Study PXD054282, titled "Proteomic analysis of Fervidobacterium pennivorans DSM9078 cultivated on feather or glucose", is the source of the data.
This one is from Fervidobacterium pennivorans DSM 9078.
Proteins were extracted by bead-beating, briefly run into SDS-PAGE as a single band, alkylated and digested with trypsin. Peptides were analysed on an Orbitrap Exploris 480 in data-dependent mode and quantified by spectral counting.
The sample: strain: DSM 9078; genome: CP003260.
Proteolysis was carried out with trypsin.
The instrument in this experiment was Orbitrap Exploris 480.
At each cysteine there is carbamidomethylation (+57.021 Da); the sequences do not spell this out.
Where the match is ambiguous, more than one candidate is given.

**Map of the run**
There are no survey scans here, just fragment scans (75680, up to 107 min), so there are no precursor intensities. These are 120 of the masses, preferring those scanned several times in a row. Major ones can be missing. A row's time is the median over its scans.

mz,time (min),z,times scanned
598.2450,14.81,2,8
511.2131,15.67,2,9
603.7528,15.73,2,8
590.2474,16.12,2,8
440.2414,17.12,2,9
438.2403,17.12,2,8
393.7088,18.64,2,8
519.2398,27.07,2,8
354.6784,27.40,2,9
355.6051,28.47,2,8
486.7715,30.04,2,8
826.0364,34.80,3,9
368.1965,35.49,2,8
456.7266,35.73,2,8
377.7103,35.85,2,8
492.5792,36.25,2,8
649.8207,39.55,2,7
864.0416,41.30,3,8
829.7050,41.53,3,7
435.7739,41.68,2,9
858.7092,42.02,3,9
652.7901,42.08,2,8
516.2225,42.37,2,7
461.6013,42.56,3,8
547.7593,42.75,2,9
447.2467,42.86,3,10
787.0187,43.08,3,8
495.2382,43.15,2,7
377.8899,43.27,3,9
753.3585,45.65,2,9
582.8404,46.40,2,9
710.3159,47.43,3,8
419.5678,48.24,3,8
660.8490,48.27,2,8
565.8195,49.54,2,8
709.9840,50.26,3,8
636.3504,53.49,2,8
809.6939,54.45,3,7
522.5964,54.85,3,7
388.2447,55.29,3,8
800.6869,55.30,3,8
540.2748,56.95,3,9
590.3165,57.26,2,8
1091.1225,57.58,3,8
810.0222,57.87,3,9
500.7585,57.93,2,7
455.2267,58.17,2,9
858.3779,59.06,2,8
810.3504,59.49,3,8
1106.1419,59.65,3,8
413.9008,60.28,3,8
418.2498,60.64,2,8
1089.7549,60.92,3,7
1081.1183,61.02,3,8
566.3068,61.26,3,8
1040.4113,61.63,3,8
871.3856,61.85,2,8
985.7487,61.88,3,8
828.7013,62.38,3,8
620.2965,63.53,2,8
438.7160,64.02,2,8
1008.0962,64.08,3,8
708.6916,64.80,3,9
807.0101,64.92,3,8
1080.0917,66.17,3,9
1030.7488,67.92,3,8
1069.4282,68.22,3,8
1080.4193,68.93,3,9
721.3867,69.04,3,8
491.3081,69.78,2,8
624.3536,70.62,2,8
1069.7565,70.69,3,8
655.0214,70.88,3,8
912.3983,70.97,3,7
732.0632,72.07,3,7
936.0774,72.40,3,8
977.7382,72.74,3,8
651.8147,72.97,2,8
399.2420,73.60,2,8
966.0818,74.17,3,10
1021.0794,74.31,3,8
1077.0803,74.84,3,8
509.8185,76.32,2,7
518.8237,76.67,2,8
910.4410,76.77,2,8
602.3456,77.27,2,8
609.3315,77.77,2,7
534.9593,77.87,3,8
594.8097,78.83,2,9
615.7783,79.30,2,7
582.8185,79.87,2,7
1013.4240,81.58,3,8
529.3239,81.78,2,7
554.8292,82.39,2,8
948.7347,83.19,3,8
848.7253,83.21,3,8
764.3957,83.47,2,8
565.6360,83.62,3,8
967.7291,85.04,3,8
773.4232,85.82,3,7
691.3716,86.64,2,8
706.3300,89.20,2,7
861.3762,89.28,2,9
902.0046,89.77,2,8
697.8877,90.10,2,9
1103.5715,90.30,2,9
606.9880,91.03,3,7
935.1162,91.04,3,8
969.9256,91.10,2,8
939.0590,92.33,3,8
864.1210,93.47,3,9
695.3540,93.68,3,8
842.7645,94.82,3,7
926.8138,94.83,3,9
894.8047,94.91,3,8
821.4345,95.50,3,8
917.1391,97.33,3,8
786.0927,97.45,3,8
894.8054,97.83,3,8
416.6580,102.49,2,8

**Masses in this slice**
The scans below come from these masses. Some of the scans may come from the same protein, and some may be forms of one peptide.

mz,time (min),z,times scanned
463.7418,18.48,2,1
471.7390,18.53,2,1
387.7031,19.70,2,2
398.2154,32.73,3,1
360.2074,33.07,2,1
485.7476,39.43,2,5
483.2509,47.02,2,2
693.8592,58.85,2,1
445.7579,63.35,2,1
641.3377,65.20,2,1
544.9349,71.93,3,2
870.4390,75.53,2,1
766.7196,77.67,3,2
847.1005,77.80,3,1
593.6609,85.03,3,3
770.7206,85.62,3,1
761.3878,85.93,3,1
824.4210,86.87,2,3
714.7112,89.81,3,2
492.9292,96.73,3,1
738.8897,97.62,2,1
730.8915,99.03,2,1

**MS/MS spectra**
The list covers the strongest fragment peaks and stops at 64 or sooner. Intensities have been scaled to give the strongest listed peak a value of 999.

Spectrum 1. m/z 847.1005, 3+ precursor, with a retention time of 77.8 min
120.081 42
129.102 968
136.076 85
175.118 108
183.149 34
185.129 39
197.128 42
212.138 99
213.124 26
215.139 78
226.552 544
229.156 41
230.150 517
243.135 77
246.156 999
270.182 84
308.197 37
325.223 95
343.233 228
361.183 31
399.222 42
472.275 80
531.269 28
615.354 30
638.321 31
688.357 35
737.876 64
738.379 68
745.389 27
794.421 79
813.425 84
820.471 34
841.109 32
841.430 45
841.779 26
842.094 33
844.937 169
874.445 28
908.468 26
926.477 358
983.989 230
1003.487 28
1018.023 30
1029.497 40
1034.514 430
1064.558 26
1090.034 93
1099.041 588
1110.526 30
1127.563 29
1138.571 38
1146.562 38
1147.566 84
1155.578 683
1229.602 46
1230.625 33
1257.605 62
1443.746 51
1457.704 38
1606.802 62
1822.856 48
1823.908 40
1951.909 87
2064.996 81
Matches: {"TKIETDYTISIGTIEERVEDAR": 0.99}
Protein: Dipeptide epimerase (Ferpe_2005, H9UEW0)
Annotation: immonium Y (136.076), y1 (175.118), int TI-H2O (197.128), b2-H2O (212.138), b2-NH3 (213.124), int TI (215.139), b2 (230.150), int IE (243.135), y2 (246.156), b3-H2O (325.223), b3 (343.233), y3 (361.183), b4 (472.275), b6 (688.357), y13(2+) (737.876), y13(2+) isotope (738.379), y6 (745.389), y14(2+) (794.421), precursor-H2O(3+) (841.109), precursor-NH3(3+) (841.430), y15(2+) (844.937), y7 (874.445), y16(2+) (926.477), y17(2+) (983.989), y8 (1003.487), y18(2+) (1034.514), y19-H2O(2+) (1090.034), y19(2+) (1099.041), b20-H2O(2+) (1138.571), y20-H2O(2+) (1146.562), b20(2+) (1147.566), y20(2+) (1155.578), y11-NH3 (1257.605), y13-NH3 (1457.704)

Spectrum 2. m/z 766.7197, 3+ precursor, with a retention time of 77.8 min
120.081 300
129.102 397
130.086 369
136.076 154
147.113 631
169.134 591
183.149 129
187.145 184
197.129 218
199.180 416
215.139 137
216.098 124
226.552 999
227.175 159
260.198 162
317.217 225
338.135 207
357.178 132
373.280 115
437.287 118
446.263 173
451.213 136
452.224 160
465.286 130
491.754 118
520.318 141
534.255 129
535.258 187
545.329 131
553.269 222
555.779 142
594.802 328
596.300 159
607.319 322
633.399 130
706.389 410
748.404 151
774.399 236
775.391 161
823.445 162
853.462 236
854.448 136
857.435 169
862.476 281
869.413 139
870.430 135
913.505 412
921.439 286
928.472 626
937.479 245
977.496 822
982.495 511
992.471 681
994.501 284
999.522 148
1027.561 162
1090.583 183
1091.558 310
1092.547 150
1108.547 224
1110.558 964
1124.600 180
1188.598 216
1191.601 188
Matches: {"AGIDIHVFEQPVAM(+15.99)NDVEGLK": 0.99}
Protein: Dipeptide epimerase (Ferpe_2005, H9UEW0)
Annotation: immonium F (120.081), y1-H2O (129.102), y1-NH3 (130.086), y1 (147.113), int PV-CO (169.134), int PV (197.129), y2 (260.198), y3 (317.217), b4 (357.178), y4 (446.263), y8-H2O(2+) (452.224), b9(2+) (491.754), y5 (545.329), b10(2+) (555.779), y11(2+) (594.802), b6 (607.319), b7 (706.389), y7 (774.399), b8 (853.462), y8-CH4SO (857.435), y8 (921.439), y9-CH4SO (928.472), b9 (982.495), y9 (992.471), y10 (1091.558), b10-H2O (1092.547), b10 (1110.558), y11-CH4SO (1124.600), y11 (1188.598)
Likely also present: IITHPNFNGNTLDNDIM(+15.99)LIK (3+, m/z 767.06): b2 (227.175), y3 (373.280), b4 (465.286), y4 (520.318), y5 (633.399), b7 (823.445), y7 (862.476), y8 (977.496), y9 (1090.583)

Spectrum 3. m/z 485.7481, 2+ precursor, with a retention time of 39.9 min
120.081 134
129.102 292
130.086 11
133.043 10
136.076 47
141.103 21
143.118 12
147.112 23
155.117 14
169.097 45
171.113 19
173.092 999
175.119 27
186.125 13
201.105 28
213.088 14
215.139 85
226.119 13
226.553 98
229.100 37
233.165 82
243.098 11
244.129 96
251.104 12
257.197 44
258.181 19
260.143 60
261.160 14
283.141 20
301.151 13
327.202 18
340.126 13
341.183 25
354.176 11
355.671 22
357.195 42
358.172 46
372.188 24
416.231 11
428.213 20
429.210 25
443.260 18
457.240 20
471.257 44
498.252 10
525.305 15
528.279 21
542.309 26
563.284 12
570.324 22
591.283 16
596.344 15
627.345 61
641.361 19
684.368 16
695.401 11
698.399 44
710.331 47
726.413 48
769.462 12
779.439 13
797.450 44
Matches: not identified

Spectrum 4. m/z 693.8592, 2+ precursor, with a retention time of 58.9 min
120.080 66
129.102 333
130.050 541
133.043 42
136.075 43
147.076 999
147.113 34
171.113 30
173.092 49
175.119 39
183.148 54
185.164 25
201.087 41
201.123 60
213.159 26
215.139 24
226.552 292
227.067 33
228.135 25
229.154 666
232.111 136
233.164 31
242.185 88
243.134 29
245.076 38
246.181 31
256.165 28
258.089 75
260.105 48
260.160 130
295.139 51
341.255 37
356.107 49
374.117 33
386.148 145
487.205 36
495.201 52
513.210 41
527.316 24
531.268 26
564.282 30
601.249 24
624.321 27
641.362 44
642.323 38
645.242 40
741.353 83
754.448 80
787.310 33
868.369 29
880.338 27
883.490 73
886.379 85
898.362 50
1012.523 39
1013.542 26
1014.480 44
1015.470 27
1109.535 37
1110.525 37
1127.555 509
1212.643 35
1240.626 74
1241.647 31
Matches: {"IKVGENLEEDIQ": 0.99}
Protein: Dipeptide epimerase (Ferpe_2005, H9UEW0)
Annotation: y1-NH3 (130.050), y1 (147.076), int ED-H2O (227.067), int NL (228.135), b2 (242.185), y2-NH3 (243.134), int ED (245.076), y2 (260.160), b3 (341.255), int EED-H2O (356.107), int EED (374.117), y4-NH3 (487.205), b5 (527.316), b10(2+) (564.282), b6 (641.362), b7 (754.448), b8 (883.490), b9 (1012.523), b10-H2O (1109.535), b10-NH3 (1110.525), b10 (1127.555), a11 (1212.643), b11 (1240.626)

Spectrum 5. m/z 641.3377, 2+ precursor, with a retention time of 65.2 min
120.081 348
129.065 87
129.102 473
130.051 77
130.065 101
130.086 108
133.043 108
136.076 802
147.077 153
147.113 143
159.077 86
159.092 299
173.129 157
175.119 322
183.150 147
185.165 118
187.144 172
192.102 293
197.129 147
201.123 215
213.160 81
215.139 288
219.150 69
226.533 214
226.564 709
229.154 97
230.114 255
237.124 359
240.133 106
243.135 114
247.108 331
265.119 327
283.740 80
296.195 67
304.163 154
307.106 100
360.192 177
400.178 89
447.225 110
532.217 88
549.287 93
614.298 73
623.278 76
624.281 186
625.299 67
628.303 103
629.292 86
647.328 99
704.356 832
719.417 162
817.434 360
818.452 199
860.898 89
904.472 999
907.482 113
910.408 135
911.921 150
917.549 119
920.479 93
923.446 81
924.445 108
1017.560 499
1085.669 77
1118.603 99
Matches: {"YTISIGTIEER": 0.99}
Protein: Dipeptide epimerase (Ferpe_2005, H9UEW0)
Annotation: immonium Y (136.076), int GT (159.077), int IS-CO (173.129), y1 (175.119), int TI-CO (187.144), int TI-H2O (197.129), int IS (201.123), int TI (215.139), a2 (237.124), int IE (243.135), b2-H2O (247.108), b2 (265.119), y2 (304.163), b3-H2O (360.192), b4-H2O (447.225), y5 (647.328), y6 (704.356), y7 (817.434), y8 (904.472), y9 (1017.560), y10 (1118.603)

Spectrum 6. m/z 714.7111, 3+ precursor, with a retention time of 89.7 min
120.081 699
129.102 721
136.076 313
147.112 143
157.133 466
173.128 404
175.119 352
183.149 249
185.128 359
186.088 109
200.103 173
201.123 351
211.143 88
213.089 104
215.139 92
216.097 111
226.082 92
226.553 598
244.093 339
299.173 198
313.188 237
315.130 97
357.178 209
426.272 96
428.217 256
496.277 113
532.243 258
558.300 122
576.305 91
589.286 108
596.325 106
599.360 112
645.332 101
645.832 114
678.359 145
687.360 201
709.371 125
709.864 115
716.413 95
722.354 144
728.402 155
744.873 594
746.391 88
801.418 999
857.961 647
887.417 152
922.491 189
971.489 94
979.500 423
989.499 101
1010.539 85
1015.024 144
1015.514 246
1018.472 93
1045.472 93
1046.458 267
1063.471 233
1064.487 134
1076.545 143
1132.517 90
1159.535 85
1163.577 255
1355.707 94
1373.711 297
Matches: {"LANEILAQLLPEDEFRDR": 0.50, "LANEIIAQLLPEDEFRDR": 0.50}
Protein: Peptide chain release factor 1 (prfA, A0A172T286)
Annotation for the leading candidate: immonium F (120.081), a2 (157.133), y1 (175.119), int LP-CO (183.149), b2 (185.128), int AN (186.088), int AQ (200.103), int LP (211.143), int NE-CO (216.097), int NE-H2O (226.082), int NE (244.093), b3 (299.173), int LAQ (313.188), int ANE (315.130), int NEI (357.178), int ILAQ (426.272), b4 (428.217), y8(2+) (532.243), y10(2+) (645.332), y10(2+) isotope (645.832), y11(2+) (709.371), y5 (722.354), y12(2+) (744.873), y13(2+) (801.418), y14(2+) (857.961), y15(2+) (922.491), y16(2+) (979.500), y17(2+) (1015.024), y8-H2O (1045.472), y8-NH3 (1046.458), y8 (1063.471), y9-NH3 (1159.535)

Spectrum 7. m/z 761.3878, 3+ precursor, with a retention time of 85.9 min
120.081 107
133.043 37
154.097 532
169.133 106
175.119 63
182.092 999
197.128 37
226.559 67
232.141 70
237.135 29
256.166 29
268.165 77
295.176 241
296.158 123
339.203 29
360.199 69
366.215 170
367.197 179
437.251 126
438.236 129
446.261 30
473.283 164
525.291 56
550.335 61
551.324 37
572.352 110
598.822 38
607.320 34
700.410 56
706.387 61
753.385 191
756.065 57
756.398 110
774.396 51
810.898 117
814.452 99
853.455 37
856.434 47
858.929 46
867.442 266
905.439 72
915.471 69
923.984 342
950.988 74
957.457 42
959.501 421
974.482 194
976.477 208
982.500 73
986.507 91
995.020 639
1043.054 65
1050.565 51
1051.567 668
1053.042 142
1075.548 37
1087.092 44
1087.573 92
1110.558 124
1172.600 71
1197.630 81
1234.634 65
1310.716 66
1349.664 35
Relative to scan 2, the neutral mass is about 16.00 Da lighter. Shared peaks include that scan's b6, b7, b8, b9, b10, y4 and y7. Shifted by that mass: that scan's y8 to 905.439, y9 to 976.477, y10 to 1075.548, y11 to 1172.600.
Matches: {"AGIDIHVFEQPVAMNDVEGLK": 0.90}
Protein: Dipeptide epimerase (Ferpe_2005, H9UEW0)
Annotation: immonium F (120.081), y4 (446.261), b6 (607.320), b7 (706.387), y7 (774.396), b8 (853.455), y8 (905.439), y9 (976.477), b9 (982.500), y10 (1075.548), b10 (1110.558), y11 (1172.600)

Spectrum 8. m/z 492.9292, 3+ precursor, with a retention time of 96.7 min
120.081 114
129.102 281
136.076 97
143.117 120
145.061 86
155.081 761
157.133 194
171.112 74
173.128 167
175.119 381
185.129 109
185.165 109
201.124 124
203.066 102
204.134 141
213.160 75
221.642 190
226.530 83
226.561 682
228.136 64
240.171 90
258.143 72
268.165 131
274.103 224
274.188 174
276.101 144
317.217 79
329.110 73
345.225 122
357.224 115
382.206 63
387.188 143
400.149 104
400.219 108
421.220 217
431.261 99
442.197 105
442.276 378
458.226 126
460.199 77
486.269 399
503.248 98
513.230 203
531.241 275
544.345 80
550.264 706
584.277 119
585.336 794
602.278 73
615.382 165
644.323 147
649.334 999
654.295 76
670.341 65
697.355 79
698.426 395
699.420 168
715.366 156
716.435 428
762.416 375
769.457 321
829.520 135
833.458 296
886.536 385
Matches: {"SGISDALAIVEM(+15.99)VR": 0.99}
Protein: Dipeptide epimerase (Ferpe_2005, H9UEW0)
Annotation: b2 (145.061), y1 (175.119), b3 (258.143), int SDA (274.103), y2 (274.188), y3-CH4SO (357.224), int ISDA (387.188), y3 (421.220), b5-H2O (442.197), b5 (460.199), y4-CH4SO (486.269), a6 (503.248), b6-H2O (513.230), b6 (531.241), y4 (550.264), y5-CH4SO (585.336), b7 (644.323), y5 (649.334), b8-H2O (697.355), b8 (715.366), y6 (762.416), y7-CH4SO (769.457), y7 (833.458)

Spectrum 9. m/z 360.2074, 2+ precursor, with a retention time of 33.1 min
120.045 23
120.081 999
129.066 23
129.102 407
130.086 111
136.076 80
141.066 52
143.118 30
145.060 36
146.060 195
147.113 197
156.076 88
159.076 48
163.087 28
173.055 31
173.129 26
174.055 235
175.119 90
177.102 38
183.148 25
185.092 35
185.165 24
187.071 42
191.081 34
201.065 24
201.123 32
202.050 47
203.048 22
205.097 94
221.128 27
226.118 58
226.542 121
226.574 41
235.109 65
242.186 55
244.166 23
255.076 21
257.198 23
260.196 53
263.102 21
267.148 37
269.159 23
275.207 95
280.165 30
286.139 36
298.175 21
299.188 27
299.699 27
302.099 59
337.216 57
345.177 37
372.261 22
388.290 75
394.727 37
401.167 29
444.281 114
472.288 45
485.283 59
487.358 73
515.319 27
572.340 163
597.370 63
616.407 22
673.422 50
Matches: {"FGAPSIK": 0.98}
Protein: Dipeptide epimerase (Ferpe_2005, H9UEW0)
Annotation: immonium F (120.081), y1-H2O (129.102), y1-NH3 (130.086), y1 (147.113), a2 (177.102), b2 (205.097), int GAP (226.118), y2-H2O (242.186), y2 (260.196), int PSI-H2O (280.165), int PSI (298.175), y4 (444.281), y5 (515.319), y6 (572.340)

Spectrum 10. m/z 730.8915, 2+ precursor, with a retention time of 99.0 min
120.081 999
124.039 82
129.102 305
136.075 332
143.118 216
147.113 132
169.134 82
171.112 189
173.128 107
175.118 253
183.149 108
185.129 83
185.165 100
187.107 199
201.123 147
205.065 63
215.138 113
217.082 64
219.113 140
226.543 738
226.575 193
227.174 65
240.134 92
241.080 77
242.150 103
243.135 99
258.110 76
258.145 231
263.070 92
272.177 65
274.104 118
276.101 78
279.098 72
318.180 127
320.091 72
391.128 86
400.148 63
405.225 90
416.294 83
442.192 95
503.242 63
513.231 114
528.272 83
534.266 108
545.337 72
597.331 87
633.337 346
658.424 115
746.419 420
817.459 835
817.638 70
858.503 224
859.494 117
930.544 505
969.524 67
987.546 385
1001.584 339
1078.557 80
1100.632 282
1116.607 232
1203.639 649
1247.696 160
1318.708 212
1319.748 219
Compared with scan 8, this peptide measures about 16.00 Da lighter. Recurring here: scan 8's b3 and y1. Shifted by that mass: scan 8's y3 to 405.225, y4 to 534.266, y5 to 633.337, y6 to 746.419, y7 to 817.459.
Matches: {"SGISDALAIVEMVR": 0.99}
Protein: Dipeptide epimerase (Ferpe_2005, H9UEW0)
Annotation: y1 (175.118), b3-H2O (240.134), b3 (258.145), int SDA (274.104), y3 (405.225), b5-H2O (442.192), b6-H2O (513.231), y4 (534.266), y5 (633.337), y6 (746.419), y7 (817.459), y8 (930.544), y9 (1001.584), y10 (1116.607), y11 (1203.639)

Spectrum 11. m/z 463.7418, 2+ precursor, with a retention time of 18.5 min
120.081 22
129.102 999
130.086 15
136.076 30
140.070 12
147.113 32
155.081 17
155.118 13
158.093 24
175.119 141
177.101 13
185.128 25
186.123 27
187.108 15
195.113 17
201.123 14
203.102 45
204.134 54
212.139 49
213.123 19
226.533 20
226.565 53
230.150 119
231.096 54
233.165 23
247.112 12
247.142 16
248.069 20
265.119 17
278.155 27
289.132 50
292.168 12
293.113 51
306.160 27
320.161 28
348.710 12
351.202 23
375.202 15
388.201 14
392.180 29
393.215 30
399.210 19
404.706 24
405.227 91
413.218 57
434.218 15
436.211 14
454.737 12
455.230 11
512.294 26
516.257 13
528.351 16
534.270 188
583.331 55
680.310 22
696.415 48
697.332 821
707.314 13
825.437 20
Matches: {"TKYEVMR": 0.99}
Protein: Dipeptide epimerase (Ferpe_2005, H9UEW0)
Annotation: immonium Y (136.076), y1-NH3 (158.093), y1 (175.119), b2-H2O (212.139), b2-NH3 (213.123), b2 (230.150), int YE-CO (265.119), y2-NH3 (289.132), int YE (293.113), y2 (306.160), b3-H2O (375.202), y3-NH3 (388.201), int YEV (392.180), b3 (393.215), y6-NH3(2+) (404.706), y3 (405.227), y6(2+) (413.218), precursor-H2O(2+) (454.737), precursor-NH3(2+) (455.230), y4-H2O (516.257), y4 (534.270), y5-NH3 (680.310), y5 (697.332), y6 (825.437)

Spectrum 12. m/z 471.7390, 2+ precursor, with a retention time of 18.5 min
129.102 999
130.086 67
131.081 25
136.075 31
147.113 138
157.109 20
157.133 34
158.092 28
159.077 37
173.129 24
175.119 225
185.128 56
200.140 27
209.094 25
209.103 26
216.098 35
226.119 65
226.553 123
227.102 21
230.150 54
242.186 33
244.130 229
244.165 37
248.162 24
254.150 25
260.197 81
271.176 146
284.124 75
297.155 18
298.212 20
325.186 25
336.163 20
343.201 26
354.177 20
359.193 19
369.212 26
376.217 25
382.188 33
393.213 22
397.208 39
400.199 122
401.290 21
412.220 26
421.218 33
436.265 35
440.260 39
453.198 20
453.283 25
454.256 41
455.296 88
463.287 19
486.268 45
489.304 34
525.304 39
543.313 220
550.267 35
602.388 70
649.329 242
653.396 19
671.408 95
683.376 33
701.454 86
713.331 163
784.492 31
Relative to scan 11, the neutral mass is about 15.99 Da heavier. Recurring here: that scan's b2, b3 and y1. Moved by the same mass: that scan's y3 to 421.218, y4 to 550.267, y5 to 713.331.
Matches: {"TKYEVM(+15.99)R": 0.90}
Protein: Dipeptide epimerase (Ferpe_2005, H9UEW0)
Annotation: immonium Y (136.075), y1-H2O (157.109), y1-NH3 (158.092), y1 (175.119), b2 (230.150), b3 (393.213), y3 (421.218), y4-CH4SO (486.268), y4 (550.267), y5-CH4SO (649.329), y5 (713.331)
Likely also present: ASIKPGEIK (2+, m/z 471.78): y1 (147.113), b2 (159.077), y2 (260.197), y5 (543.313), y6 (671.408), b7 (683.376), y7 (784.492)

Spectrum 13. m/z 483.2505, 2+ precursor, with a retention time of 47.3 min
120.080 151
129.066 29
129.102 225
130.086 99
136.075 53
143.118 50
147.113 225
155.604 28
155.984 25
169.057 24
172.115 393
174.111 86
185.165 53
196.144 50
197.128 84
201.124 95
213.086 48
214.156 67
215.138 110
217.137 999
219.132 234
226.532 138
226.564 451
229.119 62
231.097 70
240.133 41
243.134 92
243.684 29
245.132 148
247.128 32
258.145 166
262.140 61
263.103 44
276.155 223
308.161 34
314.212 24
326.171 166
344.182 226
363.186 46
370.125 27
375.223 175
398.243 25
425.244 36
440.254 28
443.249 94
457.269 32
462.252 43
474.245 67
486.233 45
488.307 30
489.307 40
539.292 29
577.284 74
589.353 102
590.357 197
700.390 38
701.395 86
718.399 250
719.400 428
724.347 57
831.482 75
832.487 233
Matches: {"QIFDVTDK": 0.90}
Protein: Dipeptide epimerase (Ferpe_2005, H9UEW0)
Annotation: immonium F (120.080), y1-H2O (129.102), y1-NH3 (130.086), y1 (147.113), a2 (214.156), y2 (262.140), y3 (363.186), y4 (462.252), precursor-H2O(2+) (474.245), b4-H2O (486.233), y5 (577.284), y6 (724.347)
Likely also present: MLETLVEK (2+, m/z 481.76): b2 (245.132), y2 (276.155), y3 (375.223), y4 (488.307), y5 (589.353), y6 (718.399), y7 (831.482)

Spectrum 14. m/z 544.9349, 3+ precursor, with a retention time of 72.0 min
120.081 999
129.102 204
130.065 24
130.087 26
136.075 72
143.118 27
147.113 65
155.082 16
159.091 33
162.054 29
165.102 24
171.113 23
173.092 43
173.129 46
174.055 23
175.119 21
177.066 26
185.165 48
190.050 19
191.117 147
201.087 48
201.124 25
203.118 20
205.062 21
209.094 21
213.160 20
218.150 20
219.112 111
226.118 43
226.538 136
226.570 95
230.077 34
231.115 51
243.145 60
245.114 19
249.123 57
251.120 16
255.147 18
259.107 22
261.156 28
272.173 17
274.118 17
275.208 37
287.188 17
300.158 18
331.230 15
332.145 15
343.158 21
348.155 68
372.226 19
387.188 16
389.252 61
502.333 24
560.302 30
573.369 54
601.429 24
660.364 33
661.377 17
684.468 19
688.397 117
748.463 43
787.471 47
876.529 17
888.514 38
Matches: unidentified

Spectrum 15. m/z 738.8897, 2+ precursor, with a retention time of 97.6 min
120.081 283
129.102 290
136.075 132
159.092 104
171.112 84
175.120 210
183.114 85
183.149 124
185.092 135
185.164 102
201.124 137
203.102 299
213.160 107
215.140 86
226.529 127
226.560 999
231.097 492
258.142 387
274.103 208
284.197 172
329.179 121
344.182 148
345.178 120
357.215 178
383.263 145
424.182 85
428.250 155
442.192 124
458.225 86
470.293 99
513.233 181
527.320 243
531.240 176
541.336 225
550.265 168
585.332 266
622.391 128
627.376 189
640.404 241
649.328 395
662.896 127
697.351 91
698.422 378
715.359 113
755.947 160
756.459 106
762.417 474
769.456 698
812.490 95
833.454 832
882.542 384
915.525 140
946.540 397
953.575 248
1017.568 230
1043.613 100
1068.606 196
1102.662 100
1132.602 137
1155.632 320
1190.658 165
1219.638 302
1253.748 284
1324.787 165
The same neutral mass as scan 8, in a different charge state. Shared peaks include scan 8's b3, b6, b8, y1, y4, y5, y6 and y7.
Matches: {"SGISDALAIVEM(+15.99)VR": 0.99}
Protein: Dipeptide epimerase (Ferpe_2005, H9UEW0)
Annotation: y1 (175.120), b3 (258.142), int SDA (274.103), int AIV (284.197), b4 (345.178), b5-H2O (442.192), b6-H2O (513.233), b6 (531.240), y4 (550.265), y5-CH4SO (585.332), y5 (649.328), b8-H2O (697.351), y6-CH4SO (698.422), b8 (715.359), y6 (762.417), y7-CH4SO (769.456), y7 (833.454), y8-CH4SO (882.542), y8 (946.540), y9-CH4SO (953.575), y9 (1017.568), y10-CH4SO (1068.606), y10 (1132.602), y11-CH4SO (1155.632), y11 (1219.638)

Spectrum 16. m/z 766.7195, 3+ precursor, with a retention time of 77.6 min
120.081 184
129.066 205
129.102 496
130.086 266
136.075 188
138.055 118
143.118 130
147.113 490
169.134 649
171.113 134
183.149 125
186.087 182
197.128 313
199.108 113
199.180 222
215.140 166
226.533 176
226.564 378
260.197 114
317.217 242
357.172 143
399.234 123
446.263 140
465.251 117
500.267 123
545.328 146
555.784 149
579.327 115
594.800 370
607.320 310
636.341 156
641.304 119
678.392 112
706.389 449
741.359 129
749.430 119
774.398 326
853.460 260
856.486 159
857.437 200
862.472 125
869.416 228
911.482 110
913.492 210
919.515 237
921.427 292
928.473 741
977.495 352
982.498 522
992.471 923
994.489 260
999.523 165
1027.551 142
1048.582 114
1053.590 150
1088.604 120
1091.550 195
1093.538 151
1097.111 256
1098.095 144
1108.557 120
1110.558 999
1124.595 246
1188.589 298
The same precursor as scan 2 and at about the same time. The peaks in common include scan 2's y3, y4, y5, y7, y8, y9, y11 and y11(2+).
Matches: {"AGIDIHVFEQPVAM(+15.99)NDVEGLK": 0.99}
Protein: Dipeptide epimerase (Ferpe_2005, H9UEW0)
Annotation: immonium F (120.081), b2 (129.066), y1-H2O (129.102), y1-NH3 (130.086), int GI-CO (143.118), y1 (147.113), int PV-CO (169.134), int GI (171.113), int PV (197.128), y2 (260.197), y3 (317.217), y4 (446.263), y5 (545.328), b10(2+) (555.784), a6 (579.327), y11(2+) (594.800), b6 (607.320), a7 (678.392), b7 (706.389), y7 (774.398), b8 (853.460), y8-CH4SO (857.437), y8 (921.427), y9-CH4SO (928.473), b9 (982.498), y9 (992.471), b10-NH3 (1093.538), b10 (1110.558), y11-CH4SO (1124.595), y11 (1188.589)

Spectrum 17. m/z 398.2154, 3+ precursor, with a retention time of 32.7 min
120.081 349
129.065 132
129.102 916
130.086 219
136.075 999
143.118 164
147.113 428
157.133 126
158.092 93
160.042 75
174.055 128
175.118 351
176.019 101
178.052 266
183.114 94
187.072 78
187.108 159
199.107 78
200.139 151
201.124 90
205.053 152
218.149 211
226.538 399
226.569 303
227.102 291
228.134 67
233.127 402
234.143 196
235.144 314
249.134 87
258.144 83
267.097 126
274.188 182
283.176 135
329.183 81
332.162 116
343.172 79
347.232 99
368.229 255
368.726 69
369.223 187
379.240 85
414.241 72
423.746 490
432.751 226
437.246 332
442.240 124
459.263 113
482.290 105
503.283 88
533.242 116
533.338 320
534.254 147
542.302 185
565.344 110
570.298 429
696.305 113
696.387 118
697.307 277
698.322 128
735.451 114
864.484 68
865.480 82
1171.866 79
Matches: {"NDVEGLKYVR": 0.99}
Protein: Dipeptide epimerase (Ferpe_2005, H9UEW0)
Annotation: immonium Y (136.075), y1-NH3 (158.092), y1 (175.118), y2 (274.188), y4(2+) (283.176), y6(2+) (368.229), y7-H2O(2+) (423.746), y7(2+) (432.751), y3 (437.246), y8(2+) (482.290), y4 (565.344), y6 (735.451), y7 (864.484)

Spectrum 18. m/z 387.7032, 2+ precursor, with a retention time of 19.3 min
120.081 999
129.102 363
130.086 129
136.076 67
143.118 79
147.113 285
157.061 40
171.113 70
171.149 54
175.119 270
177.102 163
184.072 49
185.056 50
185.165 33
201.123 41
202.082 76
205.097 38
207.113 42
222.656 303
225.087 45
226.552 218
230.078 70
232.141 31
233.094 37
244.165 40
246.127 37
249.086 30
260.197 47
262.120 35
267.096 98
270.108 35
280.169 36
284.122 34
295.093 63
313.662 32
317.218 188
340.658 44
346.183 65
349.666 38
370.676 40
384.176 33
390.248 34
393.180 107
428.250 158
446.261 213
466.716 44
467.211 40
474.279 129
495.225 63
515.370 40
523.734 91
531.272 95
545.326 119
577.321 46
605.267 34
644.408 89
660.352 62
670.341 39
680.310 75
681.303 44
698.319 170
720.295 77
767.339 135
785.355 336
Compared with scan 17, this peptide measures about 418.23 Da lighter. Moved by the same mass: that scan's y4 to 147.113 (y1 here), y6 to 317.218 (y3 here), y7 to 446.261 (y4 here).
Matches: {"NDVEGLK": 0.99}
Protein: Dipeptide epimerase (Ferpe_2005, H9UEW0)
Annotation: y1-H2O (129.102), y1-NH3 (130.086), y1 (147.113), a2 (202.082), b2 (230.078), y2 (260.197), y3 (317.218), y4-H2O (428.250), y4 (446.261), y5 (545.326), y6 (660.352)

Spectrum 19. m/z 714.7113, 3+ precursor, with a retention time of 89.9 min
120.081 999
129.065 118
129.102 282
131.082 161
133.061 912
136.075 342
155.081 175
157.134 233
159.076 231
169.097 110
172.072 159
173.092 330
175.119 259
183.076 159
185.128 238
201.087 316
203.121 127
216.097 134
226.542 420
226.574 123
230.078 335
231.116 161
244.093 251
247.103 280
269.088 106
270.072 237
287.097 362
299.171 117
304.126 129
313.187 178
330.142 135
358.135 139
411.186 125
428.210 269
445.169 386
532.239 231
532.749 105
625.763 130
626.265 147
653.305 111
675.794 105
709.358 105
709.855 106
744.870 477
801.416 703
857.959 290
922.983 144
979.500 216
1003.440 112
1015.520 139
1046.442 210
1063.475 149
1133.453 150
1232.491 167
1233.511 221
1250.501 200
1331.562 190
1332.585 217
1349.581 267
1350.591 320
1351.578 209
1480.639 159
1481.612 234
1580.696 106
Matches: {"LANEILAQLLPEDEFRDR": 0.45, "LANEIIAQLLPEDEFRDR": 0.45}
Protein: Peptide chain release factor 1 (prfA, A0A172T286)
Annotation for the leading candidate: immonium F (120.081), a2 (157.134), y1 (175.119), b2 (185.128), b3 (299.171), int LAQ (313.187), b4-NH3 (411.186), b4 (428.210), y8(2+) (532.239), y11(2+) (709.358), y11(2+) isotope (709.855), y12(2+) (744.870), y13(2+) (801.416), y14(2+) (857.959), y16(2+) (979.500), y8-NH3 (1046.442), y8 (1063.475)

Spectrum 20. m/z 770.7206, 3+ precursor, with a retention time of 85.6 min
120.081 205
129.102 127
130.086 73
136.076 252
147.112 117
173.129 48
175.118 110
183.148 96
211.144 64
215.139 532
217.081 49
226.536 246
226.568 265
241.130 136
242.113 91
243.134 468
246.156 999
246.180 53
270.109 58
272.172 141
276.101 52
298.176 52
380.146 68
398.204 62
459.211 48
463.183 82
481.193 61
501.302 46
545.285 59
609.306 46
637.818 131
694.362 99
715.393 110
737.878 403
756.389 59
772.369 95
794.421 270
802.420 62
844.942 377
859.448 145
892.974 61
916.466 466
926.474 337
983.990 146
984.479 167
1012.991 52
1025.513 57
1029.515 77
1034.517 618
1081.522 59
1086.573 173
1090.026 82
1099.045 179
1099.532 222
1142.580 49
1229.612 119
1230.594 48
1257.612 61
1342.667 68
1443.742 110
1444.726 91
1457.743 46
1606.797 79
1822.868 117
Against scan 1, the neutral mass is about 229.14 Da lighter. Shared peaks include scan 1's y2, y13(2+), y14(2+), y15(2+), y16(2+), y17(2+), y18(2+) and y19(2+). Moved by the same mass: scan 1's b4 to 243.134 (b2 here), b6 to 459.211 (b4 here).
Matches: {"IETDYTISIGTIEERVEDAR": 0.99}
Protein: Dipeptide epimerase (Ferpe_2005, H9UEW0)
Annotation: immonium Y (136.076), y1 (175.118), a2 (215.139), int TD (217.081), b2 (243.134), y2 (246.156), int TDY (380.146), b4 (459.211), int TDYT (481.193), y10(2+) (609.306), y11(2+) (637.818), y12(2+) (694.362), y13(2+) (737.878), y14(2+) (794.421), y15(2+) (844.942), y16(2+) (926.474), y17(2+) (983.990), y18-H2O(2+) (1025.513), y18(2+) (1034.517), y19-H2O(2+) (1090.026), y19(2+) (1099.045), y9-NH3 (1099.532), y11-NH3 (1257.612)

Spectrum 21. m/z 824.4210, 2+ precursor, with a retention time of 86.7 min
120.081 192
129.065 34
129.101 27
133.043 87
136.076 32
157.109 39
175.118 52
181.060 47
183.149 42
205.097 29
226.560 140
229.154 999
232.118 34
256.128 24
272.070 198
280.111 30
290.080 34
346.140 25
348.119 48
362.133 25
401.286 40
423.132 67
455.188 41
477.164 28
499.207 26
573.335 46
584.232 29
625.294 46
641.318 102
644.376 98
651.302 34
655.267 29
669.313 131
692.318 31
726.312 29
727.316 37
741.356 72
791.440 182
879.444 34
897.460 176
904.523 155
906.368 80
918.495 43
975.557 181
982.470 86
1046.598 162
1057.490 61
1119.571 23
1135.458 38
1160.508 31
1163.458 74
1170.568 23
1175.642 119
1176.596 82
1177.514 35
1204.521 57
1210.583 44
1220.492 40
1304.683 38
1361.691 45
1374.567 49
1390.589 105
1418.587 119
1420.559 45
Matches: {"AGTGGEEAALFAGDLLR": 0.99}
Protein: Peptide chain release factor 1 (prfA, A0A172T286)
Annotation: immonium F (120.081), b2 (129.065), y1-H2O (157.109), y1 (175.118), y3 (401.286), b6-H2O (455.188), y5 (573.335), b7-H2O (584.232), y6 (644.376), b8-H2O (655.267), y7 (791.440), y8 (904.523), y9 (975.557), y10 (1046.598), b12-H2O (1057.490), y11 (1175.642), y12 (1304.683)

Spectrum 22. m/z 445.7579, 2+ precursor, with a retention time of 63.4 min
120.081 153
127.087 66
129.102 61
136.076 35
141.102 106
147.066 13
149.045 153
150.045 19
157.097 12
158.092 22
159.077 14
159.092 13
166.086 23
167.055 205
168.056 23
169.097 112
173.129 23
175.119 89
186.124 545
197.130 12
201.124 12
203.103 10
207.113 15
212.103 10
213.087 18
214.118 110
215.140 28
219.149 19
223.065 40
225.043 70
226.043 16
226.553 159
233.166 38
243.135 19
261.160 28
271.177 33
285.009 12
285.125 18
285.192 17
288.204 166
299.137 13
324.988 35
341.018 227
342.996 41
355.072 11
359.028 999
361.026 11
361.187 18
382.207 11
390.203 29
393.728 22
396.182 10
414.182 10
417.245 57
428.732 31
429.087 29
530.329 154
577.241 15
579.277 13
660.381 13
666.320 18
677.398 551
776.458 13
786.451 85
Matches: {"NVFLEIR": 0.99}
Protein: Peptide chain release factor 1 (prfA, A0A172T286)
Annotation: immonium F (120.081), y1-NH3 (158.092), y1 (175.119), a2 (186.124), b2 (214.118), y2-NH3 (271.177), y2 (288.204), b3 (361.187), int FLE (390.203), y3 (417.245), y4 (530.329), y5 (677.398)

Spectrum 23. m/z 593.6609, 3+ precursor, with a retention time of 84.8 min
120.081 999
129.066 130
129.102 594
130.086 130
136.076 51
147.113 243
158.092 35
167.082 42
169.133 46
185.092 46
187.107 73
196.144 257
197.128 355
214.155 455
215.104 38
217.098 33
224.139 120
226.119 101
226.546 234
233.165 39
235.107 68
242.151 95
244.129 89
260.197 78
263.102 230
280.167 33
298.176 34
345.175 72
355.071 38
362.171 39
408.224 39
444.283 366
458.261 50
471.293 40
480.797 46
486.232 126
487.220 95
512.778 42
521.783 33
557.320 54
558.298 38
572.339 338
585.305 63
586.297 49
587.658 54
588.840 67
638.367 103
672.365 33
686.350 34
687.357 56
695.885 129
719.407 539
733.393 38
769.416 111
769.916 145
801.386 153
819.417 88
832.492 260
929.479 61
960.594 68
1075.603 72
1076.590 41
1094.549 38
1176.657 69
Relative to scan 13, the neutral mass is about 813.47 Da heavier. Shared peaks include that scan's y1. Shifted by that mass: that scan's y2 to 1075.603 (y10 here), y3 to 1176.657 (y11 here).
Matches: {"QIFDVTDKLFGAPSIK": 0.99}
Protein: Dipeptide epimerase (Ferpe_2005, H9UEW0)
Annotation: immonium F (120.081), int GA (129.066), y1-H2O (129.102), y1-NH3 (130.086), y1 (147.113), int PS-H2O (167.082), int PS (185.092), int DV-CO (187.107), a2 (214.155), int DV (215.104), b2-H2O (224.139), int GAP (226.119), int FD-CO (235.107), b2 (242.151), int DK (244.129), y2 (260.197), int FD (263.102), int PSI-H2O (280.167), int PSI (298.176), int TDK (345.175), int FDV (362.171), y4 (444.283), int TDKL (458.261), y9(2+) (480.797), b4-H2O (486.232), b4-NH3 (487.220), b9-H2O(2+) (521.783), y6 (572.339), b5-H2O (585.305), precursor-H2O(3+) (587.658), y11(2+) (588.840), y12(2+) (638.367), b6-H2O (686.350), y13(2+) (695.885), y7 (719.407), y14(2+) (769.416), y14(2+) isotope (769.916), b7-H2O (801.386), y8 (832.492), b8-H2O (929.479), y9 (960.594), y10 (1075.603), y11 (1176.657)

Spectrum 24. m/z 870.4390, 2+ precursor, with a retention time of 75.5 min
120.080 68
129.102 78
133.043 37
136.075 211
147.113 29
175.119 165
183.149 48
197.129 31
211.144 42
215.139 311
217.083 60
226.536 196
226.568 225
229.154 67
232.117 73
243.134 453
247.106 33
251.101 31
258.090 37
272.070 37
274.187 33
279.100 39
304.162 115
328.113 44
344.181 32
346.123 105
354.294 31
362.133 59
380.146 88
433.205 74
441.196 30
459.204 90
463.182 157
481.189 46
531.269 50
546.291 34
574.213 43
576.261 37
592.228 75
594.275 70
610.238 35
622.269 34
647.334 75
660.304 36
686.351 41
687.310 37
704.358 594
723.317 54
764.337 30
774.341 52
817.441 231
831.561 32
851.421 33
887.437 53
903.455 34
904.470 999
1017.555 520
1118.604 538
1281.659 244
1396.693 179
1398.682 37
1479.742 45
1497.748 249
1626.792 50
Compared with scan 5, this peptide measures about 458.20 Da heavier. Recurring here: scan 5's y1, y2, y5, y6, y7, y8, y9 and y10. Moved by the same mass: scan 5's b2 to 723.317 (b6 here).
Matches: {"IETDYTISIGTIEER": 0.99}
Protein: Dipeptide epimerase (Ferpe_2005, H9UEW0)
Annotation: immonium Y (136.075), y1 (175.119), a2 (215.139), int TD (217.083), b2 (243.134), y2 (304.162), int ETD-H2O (328.113), b3 (344.181), int ETD (346.123), int TDY-H2O (362.133), int TDY (380.146), y3 (433.205), b4-H2O (441.196), b4 (459.204), int TDYT (481.189), y4 (546.291), a5 (594.275), b5 (622.269), y5 (647.334), y6-H2O (686.351), y6 (704.358), b6 (723.317), y7 (817.441), y8-NH3 (887.437), y8 (904.470), y9 (1017.555), y10 (1118.604), y11 (1281.659), y12 (1396.693), y13-H2O (1479.742), y13 (1497.748), y14 (1626.792)

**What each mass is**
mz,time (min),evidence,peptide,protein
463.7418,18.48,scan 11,TKYEVMR,Dipeptide epimerase (H9UEW0)
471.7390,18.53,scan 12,TKYEVM(+15.99)R,Dipeptide epimerase (H9UEW0)
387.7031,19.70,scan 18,NDVEGLK,Dipeptide epimerase (H9UEW0)
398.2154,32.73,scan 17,NDVEGLKYVR,Dipeptide epimerase (H9UEW0)
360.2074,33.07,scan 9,FGAPSIK,Dipeptide epimerase (H9UEW0)
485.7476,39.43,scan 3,unlabelled,-
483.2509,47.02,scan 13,QIFDVTDK,Dipeptide epimerase (H9UEW0)
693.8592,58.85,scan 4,IKVGENLEEDIQ,Dipeptide epimerase (H9UEW0)
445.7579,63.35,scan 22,NVFLEIR,prfA
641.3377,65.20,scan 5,YTISIGTIEER,Dipeptide epimerase (H9UEW0)
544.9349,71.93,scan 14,unlabelled,-
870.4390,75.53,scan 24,IETDYTISIGTIEER,Dipeptide epimerase (H9UEW0)
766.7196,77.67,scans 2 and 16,AGIDIHVFEQPVAM(+15.99)NDVEGLK,Dipeptide epimerase (H9UEW0)
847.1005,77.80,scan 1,TKIETDYTISIGTIEERVEDAR,Dipeptide epimerase (H9UEW0)
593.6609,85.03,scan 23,QIFDVTDKLFGAPSIK,Dipeptide epimerase (H9UEW0)
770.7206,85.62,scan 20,IETDYTISIGTIEERVEDAR,Dipeptide epimerase (H9UEW0)
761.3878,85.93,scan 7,AGIDIHVFEQPVAMNDVEGLK,Dipeptide epimerase (H9UEW0)
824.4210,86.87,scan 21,AGTGGEEAALFAGDLLR,prfA
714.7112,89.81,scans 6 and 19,LANEILAQLLPEDEFRDR (I or L uncertain),prfA
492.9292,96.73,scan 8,SGISDALAIVEM(+15.99)VR,Dipeptide epimerase (H9UEW0)
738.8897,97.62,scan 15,SGISDALAIVEM(+15.99)VR,Dipeptide epimerase (H9UEW0)
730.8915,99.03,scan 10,SGISDALAIVEMVR,Dipeptide epimerase (H9UEW0)

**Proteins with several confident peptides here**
- Scans 1, 2, 4, 5, 7, 8, 9, 10, 11, 12, 13, 15, 16, 17, 18, 20, 23 and 24: 13 peptides of Dipeptide epimerase (Ferpe_2005, H9UEW0). These scans cover residues 84-99, 127-148, 160-171, 208-231, 246-252 and 269-282 of its 342 residues.
- Scans 6, 19, 21 and 22: 3 peptides of Peptide chain release factor 1 (prfA, A0A172T286). These scans cover residues 83-124 of its 354 residues.